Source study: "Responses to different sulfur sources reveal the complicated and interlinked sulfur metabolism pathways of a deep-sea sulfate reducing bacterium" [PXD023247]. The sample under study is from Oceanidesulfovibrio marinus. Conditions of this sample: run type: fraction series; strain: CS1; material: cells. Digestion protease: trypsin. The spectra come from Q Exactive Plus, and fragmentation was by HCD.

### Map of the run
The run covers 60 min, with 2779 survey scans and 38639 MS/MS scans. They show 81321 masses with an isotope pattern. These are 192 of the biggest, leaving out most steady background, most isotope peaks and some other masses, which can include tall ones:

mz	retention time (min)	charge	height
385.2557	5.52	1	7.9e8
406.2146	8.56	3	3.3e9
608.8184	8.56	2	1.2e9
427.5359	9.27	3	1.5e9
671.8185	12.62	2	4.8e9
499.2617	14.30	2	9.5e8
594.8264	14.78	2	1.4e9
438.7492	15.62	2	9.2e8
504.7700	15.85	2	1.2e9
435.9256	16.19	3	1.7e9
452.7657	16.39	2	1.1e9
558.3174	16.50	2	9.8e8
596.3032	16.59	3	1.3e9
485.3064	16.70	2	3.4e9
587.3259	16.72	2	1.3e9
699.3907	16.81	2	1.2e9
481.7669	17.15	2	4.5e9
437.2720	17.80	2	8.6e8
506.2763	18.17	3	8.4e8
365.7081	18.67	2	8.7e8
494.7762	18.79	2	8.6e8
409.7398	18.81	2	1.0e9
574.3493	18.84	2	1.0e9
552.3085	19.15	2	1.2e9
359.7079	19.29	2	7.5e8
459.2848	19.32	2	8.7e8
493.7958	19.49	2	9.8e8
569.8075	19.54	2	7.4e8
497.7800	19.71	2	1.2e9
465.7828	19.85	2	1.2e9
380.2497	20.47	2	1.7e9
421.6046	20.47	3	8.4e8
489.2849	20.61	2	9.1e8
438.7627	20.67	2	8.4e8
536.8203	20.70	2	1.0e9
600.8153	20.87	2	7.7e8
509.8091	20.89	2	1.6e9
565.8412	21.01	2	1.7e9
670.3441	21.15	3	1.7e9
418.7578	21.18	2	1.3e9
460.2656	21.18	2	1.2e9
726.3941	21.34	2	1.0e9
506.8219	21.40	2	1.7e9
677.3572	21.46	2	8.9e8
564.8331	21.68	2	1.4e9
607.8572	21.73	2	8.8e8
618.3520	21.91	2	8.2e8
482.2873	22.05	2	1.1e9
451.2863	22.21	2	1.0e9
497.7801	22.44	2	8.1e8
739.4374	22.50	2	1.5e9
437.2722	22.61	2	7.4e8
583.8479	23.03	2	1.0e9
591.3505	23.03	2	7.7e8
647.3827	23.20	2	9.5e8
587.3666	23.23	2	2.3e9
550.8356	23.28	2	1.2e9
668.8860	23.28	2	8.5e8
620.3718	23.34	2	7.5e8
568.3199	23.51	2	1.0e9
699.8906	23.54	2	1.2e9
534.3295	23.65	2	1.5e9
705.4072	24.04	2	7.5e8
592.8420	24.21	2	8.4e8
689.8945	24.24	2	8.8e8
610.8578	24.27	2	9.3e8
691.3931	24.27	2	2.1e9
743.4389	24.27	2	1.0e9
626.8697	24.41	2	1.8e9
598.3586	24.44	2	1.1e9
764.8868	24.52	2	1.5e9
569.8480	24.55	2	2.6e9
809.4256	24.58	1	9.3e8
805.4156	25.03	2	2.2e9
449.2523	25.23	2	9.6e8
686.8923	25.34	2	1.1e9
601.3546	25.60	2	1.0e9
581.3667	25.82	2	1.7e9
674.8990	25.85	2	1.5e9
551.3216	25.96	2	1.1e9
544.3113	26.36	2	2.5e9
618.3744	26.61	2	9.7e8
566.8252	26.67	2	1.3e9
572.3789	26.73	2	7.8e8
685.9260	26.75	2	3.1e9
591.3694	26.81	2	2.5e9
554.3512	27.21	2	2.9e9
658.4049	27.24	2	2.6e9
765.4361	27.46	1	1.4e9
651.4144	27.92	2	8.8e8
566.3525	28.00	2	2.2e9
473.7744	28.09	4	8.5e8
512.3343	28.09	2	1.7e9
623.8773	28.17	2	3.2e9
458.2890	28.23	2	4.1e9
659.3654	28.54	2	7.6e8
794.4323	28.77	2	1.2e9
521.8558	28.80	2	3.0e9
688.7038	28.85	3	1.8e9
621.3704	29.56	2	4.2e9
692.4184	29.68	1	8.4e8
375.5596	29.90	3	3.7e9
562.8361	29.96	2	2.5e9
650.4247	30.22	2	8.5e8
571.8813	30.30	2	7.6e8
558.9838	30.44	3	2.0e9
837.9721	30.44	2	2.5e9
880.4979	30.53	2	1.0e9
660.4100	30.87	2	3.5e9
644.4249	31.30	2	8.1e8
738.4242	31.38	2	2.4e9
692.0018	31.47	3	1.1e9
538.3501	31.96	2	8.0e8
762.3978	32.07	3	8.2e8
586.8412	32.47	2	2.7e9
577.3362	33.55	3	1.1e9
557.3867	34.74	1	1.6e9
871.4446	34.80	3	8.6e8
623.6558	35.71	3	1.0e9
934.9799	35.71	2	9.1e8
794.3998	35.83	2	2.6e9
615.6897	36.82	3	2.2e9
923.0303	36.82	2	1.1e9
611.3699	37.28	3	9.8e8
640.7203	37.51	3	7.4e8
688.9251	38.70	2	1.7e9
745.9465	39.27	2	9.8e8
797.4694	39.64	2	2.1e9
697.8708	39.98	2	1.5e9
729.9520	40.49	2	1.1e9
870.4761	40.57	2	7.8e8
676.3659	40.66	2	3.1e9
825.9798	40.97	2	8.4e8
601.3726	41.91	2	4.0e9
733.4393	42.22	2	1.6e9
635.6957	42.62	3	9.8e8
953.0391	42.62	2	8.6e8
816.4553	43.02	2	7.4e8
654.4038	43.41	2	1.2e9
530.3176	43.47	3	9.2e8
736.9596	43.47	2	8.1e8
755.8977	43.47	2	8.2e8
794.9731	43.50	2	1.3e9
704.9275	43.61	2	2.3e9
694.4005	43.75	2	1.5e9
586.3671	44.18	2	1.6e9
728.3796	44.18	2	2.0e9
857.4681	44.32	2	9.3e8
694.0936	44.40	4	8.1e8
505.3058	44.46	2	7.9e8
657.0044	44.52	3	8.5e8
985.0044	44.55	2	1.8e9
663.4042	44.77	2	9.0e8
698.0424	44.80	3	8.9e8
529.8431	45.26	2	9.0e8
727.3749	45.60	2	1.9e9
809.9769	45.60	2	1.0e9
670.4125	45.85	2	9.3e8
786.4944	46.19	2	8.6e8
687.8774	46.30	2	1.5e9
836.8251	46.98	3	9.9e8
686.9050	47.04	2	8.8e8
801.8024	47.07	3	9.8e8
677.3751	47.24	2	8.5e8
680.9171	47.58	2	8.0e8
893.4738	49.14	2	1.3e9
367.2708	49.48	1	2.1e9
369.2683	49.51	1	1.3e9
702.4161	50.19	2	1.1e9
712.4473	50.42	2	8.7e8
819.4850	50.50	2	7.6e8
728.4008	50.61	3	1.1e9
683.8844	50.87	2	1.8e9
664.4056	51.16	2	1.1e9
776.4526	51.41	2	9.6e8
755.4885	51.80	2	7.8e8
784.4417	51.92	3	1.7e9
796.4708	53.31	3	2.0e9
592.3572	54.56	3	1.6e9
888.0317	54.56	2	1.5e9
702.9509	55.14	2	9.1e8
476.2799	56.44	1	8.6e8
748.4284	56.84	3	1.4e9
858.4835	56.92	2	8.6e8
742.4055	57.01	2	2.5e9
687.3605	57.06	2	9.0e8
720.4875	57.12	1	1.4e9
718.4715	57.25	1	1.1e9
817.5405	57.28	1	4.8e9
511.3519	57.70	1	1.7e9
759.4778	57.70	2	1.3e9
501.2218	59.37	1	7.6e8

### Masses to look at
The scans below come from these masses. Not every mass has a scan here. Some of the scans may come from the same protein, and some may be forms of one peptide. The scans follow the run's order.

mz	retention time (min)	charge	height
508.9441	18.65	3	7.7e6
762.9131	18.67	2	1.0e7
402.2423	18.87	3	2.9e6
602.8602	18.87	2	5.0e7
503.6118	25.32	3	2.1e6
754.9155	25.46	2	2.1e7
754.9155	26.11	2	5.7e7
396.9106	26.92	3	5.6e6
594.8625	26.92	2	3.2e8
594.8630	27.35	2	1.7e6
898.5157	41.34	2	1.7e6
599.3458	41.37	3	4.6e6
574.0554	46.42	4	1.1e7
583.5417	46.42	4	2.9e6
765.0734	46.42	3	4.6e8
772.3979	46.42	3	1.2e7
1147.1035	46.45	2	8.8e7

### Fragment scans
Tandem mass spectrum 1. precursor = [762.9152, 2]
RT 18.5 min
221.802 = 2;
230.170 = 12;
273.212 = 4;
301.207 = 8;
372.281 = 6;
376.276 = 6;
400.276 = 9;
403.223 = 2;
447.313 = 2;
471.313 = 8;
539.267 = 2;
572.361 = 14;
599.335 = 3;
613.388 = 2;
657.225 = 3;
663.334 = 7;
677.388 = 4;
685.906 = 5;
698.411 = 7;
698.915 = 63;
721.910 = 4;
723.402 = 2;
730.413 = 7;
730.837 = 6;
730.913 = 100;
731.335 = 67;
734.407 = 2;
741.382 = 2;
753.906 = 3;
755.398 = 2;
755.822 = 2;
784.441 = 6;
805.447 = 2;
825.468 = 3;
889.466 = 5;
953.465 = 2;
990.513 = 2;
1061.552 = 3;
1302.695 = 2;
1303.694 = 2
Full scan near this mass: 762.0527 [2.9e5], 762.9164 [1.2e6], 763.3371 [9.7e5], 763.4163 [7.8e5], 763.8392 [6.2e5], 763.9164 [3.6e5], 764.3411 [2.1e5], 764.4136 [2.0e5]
Top hit: (+229.16)-AVATPDM(+15.99)M(+15.99)AK(+229.16) - 99%
Source protein: Large ribosomal subunit protein uL1 (rplA, A0A6P1ZIH1)
Interpreted peaks: 230.170 (whole tag), 273.212 (a1), 301.207 (b1), 372.281 (a2), 376.276 (y1), 400.276 (b2), 447.313 (y2), 471.313 (b3), 572.361 (b4), 677.388 (y4-CH4SO), 730.913 (p-CH4SO(2+)), 741.382 (y4), 753.906 (p-H2O(2+)), 784.441 (b6), 889.466 (y6-CH4SO), 953.465 (y6), 990.513 (y7-CH4SO), 1061.552 (y8-CH4SO)

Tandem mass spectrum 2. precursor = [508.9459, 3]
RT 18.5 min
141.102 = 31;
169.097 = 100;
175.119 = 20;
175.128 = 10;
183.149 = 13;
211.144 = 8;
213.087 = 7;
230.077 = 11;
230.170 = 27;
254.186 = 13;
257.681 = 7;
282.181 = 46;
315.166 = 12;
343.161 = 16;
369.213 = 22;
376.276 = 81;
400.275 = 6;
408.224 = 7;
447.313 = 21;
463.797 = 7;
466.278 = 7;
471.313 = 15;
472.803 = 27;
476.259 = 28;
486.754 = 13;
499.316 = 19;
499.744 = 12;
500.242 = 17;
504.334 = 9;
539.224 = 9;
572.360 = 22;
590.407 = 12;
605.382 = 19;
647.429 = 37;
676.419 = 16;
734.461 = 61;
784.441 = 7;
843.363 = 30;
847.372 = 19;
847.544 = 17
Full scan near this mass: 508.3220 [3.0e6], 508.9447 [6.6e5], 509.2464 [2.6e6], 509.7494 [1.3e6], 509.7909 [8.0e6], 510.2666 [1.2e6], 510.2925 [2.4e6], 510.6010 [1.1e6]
Same neutral mass as scan 1, in a different charge state and at about the same time. The peaks in common include that scan's b2, b3, b4, b6, y1 and y2.
Top hit: (+229.16)-AVATPDM(+15.99)M(+15.99)AK(+229.16) - 99%
Source protein: Large ribosomal subunit protein uL1 (rplA, A0A6P1ZIH1)
Interpreted peaks: 230.170 (whole tag), 376.276 (y1), 400.275 (b2), 447.313 (y2), 471.313 (b3), 572.360 (b4), 784.441 (b6)

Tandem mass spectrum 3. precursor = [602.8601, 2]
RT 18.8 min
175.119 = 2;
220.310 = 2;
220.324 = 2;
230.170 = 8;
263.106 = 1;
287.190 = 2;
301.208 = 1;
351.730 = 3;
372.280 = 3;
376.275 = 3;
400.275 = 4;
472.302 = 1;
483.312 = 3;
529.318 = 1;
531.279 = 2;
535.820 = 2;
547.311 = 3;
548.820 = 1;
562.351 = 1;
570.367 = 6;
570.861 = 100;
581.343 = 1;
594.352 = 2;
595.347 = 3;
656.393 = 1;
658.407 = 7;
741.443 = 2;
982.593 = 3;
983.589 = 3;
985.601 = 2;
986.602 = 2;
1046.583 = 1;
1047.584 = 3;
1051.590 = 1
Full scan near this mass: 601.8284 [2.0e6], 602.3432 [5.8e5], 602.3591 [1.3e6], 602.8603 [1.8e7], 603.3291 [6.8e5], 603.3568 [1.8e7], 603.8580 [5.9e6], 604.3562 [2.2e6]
Top hit: (+229.16)-GLM(+15.99)PNAK(+229.16) - 90%
Source protein: Large ribosomal subunit protein uL1 (rplA, A0A6P1ZIH1)
Interpreted peaks: 230.170 (whole tag), 287.190 (b1), 372.280 (a2), 376.275 (y1), 400.275 (b2), 483.312 (b3-CH4SO), 547.311 (b3), 570.861 (p-CH4SO(2+)), 658.407 (y4), 741.443 (y5-CH4SO)

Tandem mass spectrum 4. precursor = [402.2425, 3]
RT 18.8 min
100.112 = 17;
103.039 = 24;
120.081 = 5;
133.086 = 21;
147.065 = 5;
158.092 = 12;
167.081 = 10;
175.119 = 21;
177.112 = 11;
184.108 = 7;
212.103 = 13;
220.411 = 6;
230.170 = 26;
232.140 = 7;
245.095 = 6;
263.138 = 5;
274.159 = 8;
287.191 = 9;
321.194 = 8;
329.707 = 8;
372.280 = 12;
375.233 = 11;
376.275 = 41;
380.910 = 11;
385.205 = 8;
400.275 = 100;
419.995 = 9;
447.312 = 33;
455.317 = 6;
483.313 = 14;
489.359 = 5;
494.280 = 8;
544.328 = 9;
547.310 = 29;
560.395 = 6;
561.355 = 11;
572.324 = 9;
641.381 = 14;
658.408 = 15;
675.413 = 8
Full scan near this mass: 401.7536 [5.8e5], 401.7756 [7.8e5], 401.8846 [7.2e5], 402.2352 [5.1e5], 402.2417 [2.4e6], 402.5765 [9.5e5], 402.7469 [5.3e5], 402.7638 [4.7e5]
The same neutral mass as scan 3, in a different charge state and at about the same time. Shared peaks include that scan's b1, b2, b3, y1 and y4.
Top hit: (+229.16)-GLM(+15.99)PNAK(+229.16) - 99%
Source protein: Large ribosomal subunit protein uL1 (rplA, A0A6P1ZIH1)
Interpreted peaks: 184.108 (internal PN-CO), 212.103 (internal PN), 230.170 (whole tag), 245.095 (internal M(+15.99)P), 287.191 (b1), 321.194 (y4-NH3(2+)), 329.707 (y4(2+)), 372.280 (a2), 376.275 (y1), 380.910 (p-CH4SO(3+)), 400.275 (b2), 447.312 (y2), 483.313 (b3-CH4SO), 544.328 (y3-NH3), 547.310 (b3), 561.355 (y3), 641.381 (y4-NH3), 658.408 (y4)

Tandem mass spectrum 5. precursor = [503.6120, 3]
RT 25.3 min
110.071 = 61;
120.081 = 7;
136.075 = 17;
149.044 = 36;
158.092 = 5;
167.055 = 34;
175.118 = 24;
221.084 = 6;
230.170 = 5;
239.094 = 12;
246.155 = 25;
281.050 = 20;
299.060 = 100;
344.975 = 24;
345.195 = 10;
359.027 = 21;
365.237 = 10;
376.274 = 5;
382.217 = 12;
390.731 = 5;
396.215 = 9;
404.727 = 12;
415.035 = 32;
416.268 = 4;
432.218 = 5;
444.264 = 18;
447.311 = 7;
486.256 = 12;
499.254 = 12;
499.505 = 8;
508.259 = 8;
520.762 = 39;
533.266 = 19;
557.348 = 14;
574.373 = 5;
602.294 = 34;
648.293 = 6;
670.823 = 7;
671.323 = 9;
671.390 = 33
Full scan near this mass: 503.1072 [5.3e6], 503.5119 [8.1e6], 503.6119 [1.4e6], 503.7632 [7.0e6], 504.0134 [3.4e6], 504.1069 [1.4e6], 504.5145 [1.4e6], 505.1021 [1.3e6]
Top hit: (+229.16)-AVATPDMM(+15.99)AK(+229.16) - 35% / (+229.16)-AVATPDM(+15.99)MAK(+229.16) - 25% / other - 40%
The site of the modification is ambiguous.
Source protein: Large ribosomal subunit protein uL1 (rplA, A0A6P1ZIH1), if the peptide is right
Interpreted peaks under the best match: 230.170 (whole tag), 376.274 (y1), 447.311 (y2)

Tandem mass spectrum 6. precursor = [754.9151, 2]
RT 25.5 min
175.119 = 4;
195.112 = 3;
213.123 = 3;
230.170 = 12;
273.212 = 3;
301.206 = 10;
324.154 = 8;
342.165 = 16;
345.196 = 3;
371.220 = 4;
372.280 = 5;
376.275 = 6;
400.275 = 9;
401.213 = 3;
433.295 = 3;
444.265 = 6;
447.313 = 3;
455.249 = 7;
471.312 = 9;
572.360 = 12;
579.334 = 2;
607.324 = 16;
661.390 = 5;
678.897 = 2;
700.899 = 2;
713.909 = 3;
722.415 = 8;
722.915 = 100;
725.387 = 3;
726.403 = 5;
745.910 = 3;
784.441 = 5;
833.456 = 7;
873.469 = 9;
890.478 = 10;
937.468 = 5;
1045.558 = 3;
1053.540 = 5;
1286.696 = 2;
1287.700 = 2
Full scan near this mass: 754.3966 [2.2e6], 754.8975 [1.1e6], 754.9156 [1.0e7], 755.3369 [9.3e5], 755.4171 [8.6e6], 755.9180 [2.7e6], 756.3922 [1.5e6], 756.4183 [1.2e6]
Against scan 1, the neutral mass is about 16.00 Da lighter. Shared peaks include scan 1's b1, b2, b3, b4, b6, y1 and y2. Shifted by that mass: scan 1's y4 to 725.387, y6 to 937.468.
Top hit: (+229.16)-AVATPDMM(+15.99)AK(+229.16) - 55% / (+229.16)-AVATPDM(+15.99)MAK(+229.16) - 45%
The site of the modification is ambiguous.
Source protein: Large ribosomal subunit protein uL1 (rplA, A0A6P1ZIH1)
Interpreted peaks under the best match: 230.170 (whole tag), 273.212 (a1), 301.206 (b1), 372.280 (a2), 376.275 (y1), 400.275 (b2), 447.313 (y2), 471.312 (b3), 572.360 (b4), 661.390 (y4-CH4SO), 722.915 (p-CH4SO(2+)), 725.387 (y4), 745.910 (p-H2O(2+)), 784.441 (b6), 873.469 (y6-CH4SO), 937.468 (y6), 1045.558 (y8-CH4SO)

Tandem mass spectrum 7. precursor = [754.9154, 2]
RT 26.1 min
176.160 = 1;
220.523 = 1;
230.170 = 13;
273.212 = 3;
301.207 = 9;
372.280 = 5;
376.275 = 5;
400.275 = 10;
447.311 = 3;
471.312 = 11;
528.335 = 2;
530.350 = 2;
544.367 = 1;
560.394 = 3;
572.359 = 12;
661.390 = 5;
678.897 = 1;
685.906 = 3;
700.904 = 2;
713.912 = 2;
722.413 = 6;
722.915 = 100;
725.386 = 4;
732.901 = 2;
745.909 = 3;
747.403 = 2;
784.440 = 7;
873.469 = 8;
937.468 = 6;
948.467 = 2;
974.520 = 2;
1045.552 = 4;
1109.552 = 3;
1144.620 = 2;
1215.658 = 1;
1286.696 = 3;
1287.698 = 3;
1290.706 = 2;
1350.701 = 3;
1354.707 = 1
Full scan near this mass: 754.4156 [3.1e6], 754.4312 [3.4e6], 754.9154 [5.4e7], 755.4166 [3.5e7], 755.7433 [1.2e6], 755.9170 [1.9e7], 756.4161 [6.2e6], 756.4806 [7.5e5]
Relative to scan 1, this peptide measures about 16.00 Da lighter. The peaks in common include that scan's b1, b2, b3, b4, b6, y1 and y2. Moved by the same mass: scan 1's y4 to 725.386, y6 to 937.468.
Top hit: (+229.16)-AVATPDMM(+15.99)AK(+229.16) - 55% / (+229.16)-AVATPDM(+15.99)MAK(+229.16) - 45%
The site of the modification is ambiguous.
Source protein: Large ribosomal subunit protein uL1 (rplA, A0A6P1ZIH1)
Interpreted peaks under the best match: 230.170 (whole tag), 273.212 (a1), 301.207 (b1), 372.280 (a2), 376.275 (y1), 400.275 (b2), 447.311 (y2), 471.312 (b3), 530.350 (y3-CH4SO), 544.367 (a4), 572.359 (b4), 661.390 (y4-CH4SO), 722.915 (p-CH4SO(2+)), 725.386 (y4), 745.909 (p-H2O(2+)), 784.440 (b6), 873.469 (y6-CH4SO), 937.468 (y6), 974.520 (y7-CH4SO), 1045.552 (y8-CH4SO), 1109.552 (y8), 1144.620 (y9-CH4SO)

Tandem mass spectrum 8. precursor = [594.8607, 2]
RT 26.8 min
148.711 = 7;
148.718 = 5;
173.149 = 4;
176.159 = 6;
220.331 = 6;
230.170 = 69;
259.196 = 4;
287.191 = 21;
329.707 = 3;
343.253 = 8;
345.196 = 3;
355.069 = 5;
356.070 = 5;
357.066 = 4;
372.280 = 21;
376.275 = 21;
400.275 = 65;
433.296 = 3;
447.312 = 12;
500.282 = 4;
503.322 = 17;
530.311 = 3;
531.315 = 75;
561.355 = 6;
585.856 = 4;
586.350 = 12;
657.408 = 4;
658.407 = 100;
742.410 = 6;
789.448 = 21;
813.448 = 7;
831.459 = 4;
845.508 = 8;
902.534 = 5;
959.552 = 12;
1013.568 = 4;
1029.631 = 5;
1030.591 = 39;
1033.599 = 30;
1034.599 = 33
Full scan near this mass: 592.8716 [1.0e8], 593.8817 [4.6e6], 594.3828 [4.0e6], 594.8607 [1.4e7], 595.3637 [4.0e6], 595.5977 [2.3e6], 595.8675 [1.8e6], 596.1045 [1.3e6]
Against scan 3, the neutral mass is about 16.00 Da lighter. The peaks in common include scan 3's b1, b2, y1 and y4. Moved by the same mass: that scan's b3 to 531.315.
Top hit: (+229.16)-GLMPNAK(+229.16) - 99%
Source protein: Large ribosomal subunit protein uL1 (rplA, A0A6P1ZIH1)
Interpreted peaks: 230.170 (whole tag), 259.196 (a1), 287.191 (b1), 329.707 (y4(2+)), 372.280 (a2), 376.275 (y1), 400.275 (b2), 447.312 (y2), 503.322 (a3), 531.315 (b3), 561.355 (y3), 585.856 (p-H2O(2+)), 586.350 (p-NH3(2+)), 658.407 (y4), 742.410 (b5), 789.448 (y5), 813.448 (b6), 902.534 (y6)

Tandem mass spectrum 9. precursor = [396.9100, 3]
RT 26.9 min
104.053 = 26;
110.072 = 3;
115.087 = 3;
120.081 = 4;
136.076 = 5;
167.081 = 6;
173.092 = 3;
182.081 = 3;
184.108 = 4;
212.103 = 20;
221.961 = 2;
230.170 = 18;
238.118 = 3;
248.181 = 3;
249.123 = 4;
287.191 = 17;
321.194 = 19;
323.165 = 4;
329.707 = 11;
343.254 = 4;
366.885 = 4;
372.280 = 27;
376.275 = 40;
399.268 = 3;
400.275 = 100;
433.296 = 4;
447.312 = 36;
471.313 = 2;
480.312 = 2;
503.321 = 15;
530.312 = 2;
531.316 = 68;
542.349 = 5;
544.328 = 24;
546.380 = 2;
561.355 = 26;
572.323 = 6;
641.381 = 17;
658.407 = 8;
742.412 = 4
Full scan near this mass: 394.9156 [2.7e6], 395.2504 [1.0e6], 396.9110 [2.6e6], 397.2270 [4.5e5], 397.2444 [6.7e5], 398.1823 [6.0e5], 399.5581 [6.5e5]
Same neutral mass as scan 8, in a different charge state and at about the same time. Recurring here: that scan's b2, b3, b5, y1, y2, y3, y4 and y4(2+).
Top hit: (+229.16)-GLMPNAK(+229.16) - 99%
Source protein: Large ribosomal subunit protein uL1 (rplA, A0A6P1ZIH1)
Interpreted peaks: 104.053 (imm(M)), 184.108 (internal PN-CO), 212.103 (internal PN), 230.170 (whole tag), 287.191 (b1), 321.194 (y4-NH3(2+)), 329.707 (y4(2+)), 372.280 (a2), 376.275 (y1), 400.275 (b2), 447.312 (y2), 503.321 (a3), 531.316 (b3), 544.328 (y3-NH3), 561.355 (y3), 641.381 (y4-NH3), 658.407 (y4), 742.412 (b5)

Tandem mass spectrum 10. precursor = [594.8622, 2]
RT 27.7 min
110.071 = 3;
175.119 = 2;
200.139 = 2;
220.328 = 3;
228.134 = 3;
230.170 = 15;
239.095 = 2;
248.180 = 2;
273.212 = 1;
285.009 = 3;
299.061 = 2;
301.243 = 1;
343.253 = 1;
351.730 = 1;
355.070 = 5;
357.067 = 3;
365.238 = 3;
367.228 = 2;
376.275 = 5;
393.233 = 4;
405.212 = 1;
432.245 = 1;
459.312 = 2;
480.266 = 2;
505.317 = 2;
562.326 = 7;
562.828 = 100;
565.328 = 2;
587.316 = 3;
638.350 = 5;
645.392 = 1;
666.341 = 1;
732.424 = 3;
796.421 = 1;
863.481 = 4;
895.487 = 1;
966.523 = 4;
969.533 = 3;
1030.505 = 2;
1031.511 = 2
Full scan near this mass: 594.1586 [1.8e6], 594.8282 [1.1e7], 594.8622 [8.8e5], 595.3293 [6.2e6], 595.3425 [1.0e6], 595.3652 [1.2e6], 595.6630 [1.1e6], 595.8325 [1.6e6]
Top hit: (+229.16)-GLMPNAK(+229.16) - 60% / other - 40%
Source protein: Large ribosomal subunit protein uL1 (rplA, A0A6P1ZIH1), if the peptide is right
Interpreted peaks: 230.170 (whole tag), 376.275 (y1), 796.421 (b6-NH3)

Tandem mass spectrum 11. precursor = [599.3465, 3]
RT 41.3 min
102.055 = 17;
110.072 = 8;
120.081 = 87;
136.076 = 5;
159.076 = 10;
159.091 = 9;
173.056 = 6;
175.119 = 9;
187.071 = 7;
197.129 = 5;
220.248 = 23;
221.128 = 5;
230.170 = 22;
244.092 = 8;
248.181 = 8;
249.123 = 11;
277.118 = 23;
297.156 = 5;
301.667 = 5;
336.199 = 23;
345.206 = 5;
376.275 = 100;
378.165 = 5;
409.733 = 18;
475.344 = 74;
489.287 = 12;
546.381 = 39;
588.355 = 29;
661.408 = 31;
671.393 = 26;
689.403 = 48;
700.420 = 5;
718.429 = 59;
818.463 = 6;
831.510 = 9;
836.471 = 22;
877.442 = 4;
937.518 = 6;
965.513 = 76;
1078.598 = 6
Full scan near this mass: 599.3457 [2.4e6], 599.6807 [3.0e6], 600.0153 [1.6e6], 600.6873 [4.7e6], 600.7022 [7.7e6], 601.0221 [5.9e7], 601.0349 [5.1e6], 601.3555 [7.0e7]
Top hit: (+229.16)-TGTVTFEIGN(+0.98)AVK(+229.16) - 99%
Source protein: Large ribosomal subunit protein uL1 (rplA, A0A6P1ZIH1)
Interpreted peaks: 102.055 (imm(E)), 120.081 (imm(F)), 159.076 (internal GT), 173.056 (internal GN(+0.98)), 187.071 (internal N(+0.98)A), 221.128 (internal TF-CO), 230.170 (whole tag), 244.092 (internal GN(+0.98)A), 249.123 (internal TF), 277.118 (internal FE), 376.275 (y1), 378.165 (internal TFE), 475.344 (y2), 489.287 (b3), 546.381 (y3), 588.355 (b4), 661.408 (y4), 671.393 (b5-H2O), 689.403 (b5), 718.429 (y5), 818.463 (b6-H2O), 831.510 (y6), 836.471 (b6), 937.518 (a7), 965.513 (b7), 1078.598 (b8)

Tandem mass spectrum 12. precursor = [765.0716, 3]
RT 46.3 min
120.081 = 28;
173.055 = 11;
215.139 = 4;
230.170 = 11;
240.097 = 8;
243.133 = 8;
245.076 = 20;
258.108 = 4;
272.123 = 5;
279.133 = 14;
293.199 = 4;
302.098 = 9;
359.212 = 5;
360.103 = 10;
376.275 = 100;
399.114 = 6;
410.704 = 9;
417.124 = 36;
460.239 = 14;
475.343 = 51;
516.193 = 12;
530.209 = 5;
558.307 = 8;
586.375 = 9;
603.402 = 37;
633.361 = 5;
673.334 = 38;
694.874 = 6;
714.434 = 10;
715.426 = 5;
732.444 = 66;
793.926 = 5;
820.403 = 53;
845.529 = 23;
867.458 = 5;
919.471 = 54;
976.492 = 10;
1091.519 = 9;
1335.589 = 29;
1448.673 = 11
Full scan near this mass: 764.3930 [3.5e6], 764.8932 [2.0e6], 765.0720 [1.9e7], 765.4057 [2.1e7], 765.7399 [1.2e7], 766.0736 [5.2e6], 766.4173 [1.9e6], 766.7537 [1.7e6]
Top hit: (+229.16)-EAGADFVGDEDLIEQVK(+229.16) - 99%
Source protein: Large ribosomal subunit protein uL1 (rplA, A0A6P1ZIH1)
Interpreted peaks: 120.081 (imm(F)), 173.055 (internal GD), 215.139 (internal IE-CO), 230.170 (whole tag), 240.097 (internal EQ-H2O), 243.133 (internal IE), 245.076 (internal DE), 258.108 (internal EQ), 272.123 (internal VGD), 302.098 (internal GDE), 359.212 (b1), 360.103 (internal DED), 376.275 (y1), 417.124 (internal GDED), 475.343 (y2), 558.307 (b4), 586.375 (y3-NH3), 603.402 (y3), 673.334 (b5), 714.434 (y4-H2O), 732.444 (y4), 820.403 (b6), 845.529 (y5), 919.471 (b7), 976.492 (b8), 1091.519 (b9), 1335.589 (b11), 1448.673 (b12)

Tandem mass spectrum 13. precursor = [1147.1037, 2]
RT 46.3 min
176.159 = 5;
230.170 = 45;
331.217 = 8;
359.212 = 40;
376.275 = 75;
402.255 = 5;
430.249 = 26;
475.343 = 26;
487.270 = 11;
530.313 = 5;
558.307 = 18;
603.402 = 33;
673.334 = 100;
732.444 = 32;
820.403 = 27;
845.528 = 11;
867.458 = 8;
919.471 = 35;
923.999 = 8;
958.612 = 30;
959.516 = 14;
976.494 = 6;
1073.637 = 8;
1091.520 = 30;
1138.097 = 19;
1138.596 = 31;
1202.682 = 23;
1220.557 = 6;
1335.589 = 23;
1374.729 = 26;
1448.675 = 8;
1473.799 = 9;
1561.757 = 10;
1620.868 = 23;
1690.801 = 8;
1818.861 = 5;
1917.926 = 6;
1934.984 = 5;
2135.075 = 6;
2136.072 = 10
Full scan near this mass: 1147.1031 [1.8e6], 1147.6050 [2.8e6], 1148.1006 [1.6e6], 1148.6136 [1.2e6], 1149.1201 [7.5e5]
Same neutral mass as scan 12, at another charge and at about the same time. The peaks in common include that scan's b9, b11, b12, y1, y2, y3, y4 and y5.
Top hit: (+229.16)-EAGADFVGDEDLIEQVK(+229.16) - 99%
Source protein: Large ribosomal subunit protein uL1 (rplA, A0A6P1ZIH1)
Interpreted peaks: 230.170 (whole tag), 331.217 (a1), 359.212 (b1), 376.275 (y1), 402.255 (a2), 430.249 (b2), 475.343 (y2), 487.270 (b3), 530.313 (a4), 558.307 (b4), 603.402 (y3), 673.334 (b5), 732.444 (y4), 820.403 (b6), 845.528 (y5), 919.471 (b7), 958.612 (y6), 976.494 (b8), 1073.637 (y7), 1091.520 (b9), 1138.097 (p-H2O(2+)), 1138.596 (p-NH3(2+)), 1202.682 (y8), 1220.557 (b10), 1335.589 (b11), 1374.729 (y10), 1448.675 (b12), 1473.799 (y11), 1561.757 (b13), 1620.868 (y12), 1690.801 (b14), 1818.861 (b15), 1917.926 (b16), 1934.984 (y16)

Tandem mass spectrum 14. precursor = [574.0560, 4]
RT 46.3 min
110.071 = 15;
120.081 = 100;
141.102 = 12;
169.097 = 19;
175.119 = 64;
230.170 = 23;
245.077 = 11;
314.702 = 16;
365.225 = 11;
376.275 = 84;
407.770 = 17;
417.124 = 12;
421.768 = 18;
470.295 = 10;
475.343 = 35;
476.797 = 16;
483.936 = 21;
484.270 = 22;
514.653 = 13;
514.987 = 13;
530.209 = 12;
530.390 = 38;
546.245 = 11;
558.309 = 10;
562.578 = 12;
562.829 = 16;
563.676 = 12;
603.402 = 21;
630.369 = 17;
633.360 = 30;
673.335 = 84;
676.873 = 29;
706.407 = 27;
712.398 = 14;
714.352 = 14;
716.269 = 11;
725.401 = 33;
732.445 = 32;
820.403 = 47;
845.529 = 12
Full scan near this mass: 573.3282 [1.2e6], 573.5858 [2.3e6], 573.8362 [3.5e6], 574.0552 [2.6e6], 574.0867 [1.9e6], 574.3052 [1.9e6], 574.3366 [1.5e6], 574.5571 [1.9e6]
The same neutral mass as scan 12, at another charge and at about the same time. Recurring here: that scan's b4, b5, b6, y1, y2, y3, y4 and y5.
Top hit: (+229.16)-EAGADFVGDEDLIEQVK(+229.16) - 99%
Source protein: Large ribosomal subunit protein uL1 (rplA, A0A6P1ZIH1)
Interpreted peaks: 120.081 (imm(F)), 230.170 (whole tag), 245.077 (internal DE), 376.275 (y1), 417.124 (internal GDED), 475.343 (y2), 558.309 (b4), 603.402 (y3), 673.335 (b5), 732.445 (y4), 820.403 (b6), 845.529 (y5)

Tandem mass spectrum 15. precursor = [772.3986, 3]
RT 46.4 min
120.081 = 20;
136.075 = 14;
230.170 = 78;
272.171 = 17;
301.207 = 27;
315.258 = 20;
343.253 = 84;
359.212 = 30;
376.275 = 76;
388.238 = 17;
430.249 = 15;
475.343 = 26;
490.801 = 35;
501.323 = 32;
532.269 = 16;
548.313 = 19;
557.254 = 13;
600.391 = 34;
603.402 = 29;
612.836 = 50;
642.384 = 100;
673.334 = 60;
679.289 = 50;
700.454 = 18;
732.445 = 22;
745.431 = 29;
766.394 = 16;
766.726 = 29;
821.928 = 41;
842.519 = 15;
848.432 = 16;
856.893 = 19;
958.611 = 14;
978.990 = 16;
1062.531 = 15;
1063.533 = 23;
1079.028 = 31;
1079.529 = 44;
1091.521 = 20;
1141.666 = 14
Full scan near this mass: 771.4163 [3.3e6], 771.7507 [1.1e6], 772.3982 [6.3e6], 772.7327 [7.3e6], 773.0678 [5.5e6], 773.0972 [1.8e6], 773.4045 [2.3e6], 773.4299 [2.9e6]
Compared with scan 14, this peptide measures about 21.98 Da heavier. Recurring here: scan 14's b5, y1, y2, y3 and y4.
Top hit: (+229.16)-EAGADFVGDEDLIEQVK(+229.16) with a sodium ion in place of a proton (+21.982 Da) (unlocalised) - 90%
Source protein: Large ribosomal subunit protein uL1 (rplA, A0A6P1ZIH1)
Interpreted peaks: 120.081 (imm(F)), 230.170 (whole tag), 359.212 (b1), 376.275 (y1), 430.249 (b2), 475.343 (y2), 603.402 (y3), 612.836 (y8(2+)), 673.334 (b5), 732.445 (y4), 766.394 (p-H2O(3+)), 766.726 (p-NH3(3+)), 821.928 (y12(2+)), 958.611 (y6), 978.990 (y16(2+)), 1091.521 (b9)

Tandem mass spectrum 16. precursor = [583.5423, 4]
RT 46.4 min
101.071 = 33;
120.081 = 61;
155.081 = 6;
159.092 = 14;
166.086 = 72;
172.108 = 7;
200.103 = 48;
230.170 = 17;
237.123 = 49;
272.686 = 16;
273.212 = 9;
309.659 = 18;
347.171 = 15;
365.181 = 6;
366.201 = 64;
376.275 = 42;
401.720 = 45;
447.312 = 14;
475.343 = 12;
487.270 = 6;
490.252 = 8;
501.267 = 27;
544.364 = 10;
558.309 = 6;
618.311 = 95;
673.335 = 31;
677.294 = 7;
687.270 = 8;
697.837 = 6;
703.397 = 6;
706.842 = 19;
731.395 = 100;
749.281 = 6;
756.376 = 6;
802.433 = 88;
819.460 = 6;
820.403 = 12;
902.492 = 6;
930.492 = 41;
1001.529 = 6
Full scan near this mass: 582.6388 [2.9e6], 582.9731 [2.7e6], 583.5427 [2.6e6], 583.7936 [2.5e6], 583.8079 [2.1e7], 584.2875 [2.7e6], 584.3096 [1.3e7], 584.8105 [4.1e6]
Top hit: (+229.16)-EAGADFVGDEDLIEQVK(+229.16) + a calcium ion in place of two protons (+37.947 Da) (site open) - 40% / other - 60%
Source protein: Large ribosomal subunit protein uL1 (rplA, A0A6P1ZIH1), if the peptide is right
Interpreted peaks: 101.071 (imm(Q)), 120.081 (imm(F)), 230.170 (whole tag), 376.275 (y1), 475.343 (y2), 487.270 (b3), 558.309 (b4), 673.335 (b5), 697.837 (y10-H2O(2+)), 706.842 (y10(2+)), 756.376 (y11(2+)), 820.403 (b6)

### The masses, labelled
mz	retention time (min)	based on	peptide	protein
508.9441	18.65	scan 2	(+229.16)-AVATPDM(+15.99)M(+15.99)AK(+229.16)	rplA
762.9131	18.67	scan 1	(+229.16)-AVATPDM(+15.99)M(+15.99)AK(+229.16)	rplA
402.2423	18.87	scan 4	(+229.16)-GLM(+15.99)PNAK(+229.16)	rplA
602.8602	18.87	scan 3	(+229.16)-GLM(+15.99)PNAK(+229.16)	rplA
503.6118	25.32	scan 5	(+229.16)-AVATPDMM(+15.99)AK(+229.16) (only a guess)	rplA, if the peptide is right
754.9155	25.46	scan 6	(+229.16)-AVATPDMM(+15.99)AK(+229.16) (site uncertain)	rplA
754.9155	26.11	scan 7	(+229.16)-AVATPDMM(+15.99)AK(+229.16) (site uncertain)	rplA
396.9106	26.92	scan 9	(+229.16)-GLMPNAK(+229.16)	rplA
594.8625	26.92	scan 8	(+229.16)-GLMPNAK(+229.16)	rplA
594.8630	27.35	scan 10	(+229.16)-GLMPNAK(+229.16) (uncertain)	rplA, if the peptide is right
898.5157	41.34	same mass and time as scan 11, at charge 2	(+229.16)-TGTVTFEIGN(+0.98)AVK(+229.16)	rplA
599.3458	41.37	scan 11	(+229.16)-TGTVTFEIGN(+0.98)AVK(+229.16)	rplA
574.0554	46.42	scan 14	(+229.16)-EAGADFVGDEDLIEQVK(+229.16)	rplA
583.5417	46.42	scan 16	(+229.16)-EAGADFVGDEDLIEQVK(+229.16) with a calcium ion in place of two protons (+37.947 Da); the site is not settled (only a guess)	rplA, if the peptide is right
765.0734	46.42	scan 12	(+229.16)-EAGADFVGDEDLIEQVK(+229.16)	rplA
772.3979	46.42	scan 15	(+229.16)-EAGADFVGDEDLIEQVK(+229.16), carrying a sodium ion in place of a proton (+21.982 Da) at an undetermined site	rplA
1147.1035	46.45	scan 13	(+229.16)-EAGADFVGDEDLIEQVK(+229.16)	rplA

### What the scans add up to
- Scans 1, 2, 3, 4, 6, 7, 8, 9, 11, 12, 13, 14 and 15: 4 peptides of Large ribosomal subunit protein uL1 (rplA, A0A6P1ZIH1). These scans cover residues 88-104, 113-122 and 134-153 of its 234 residues. Scans 5, 10 and 16 may belong here too.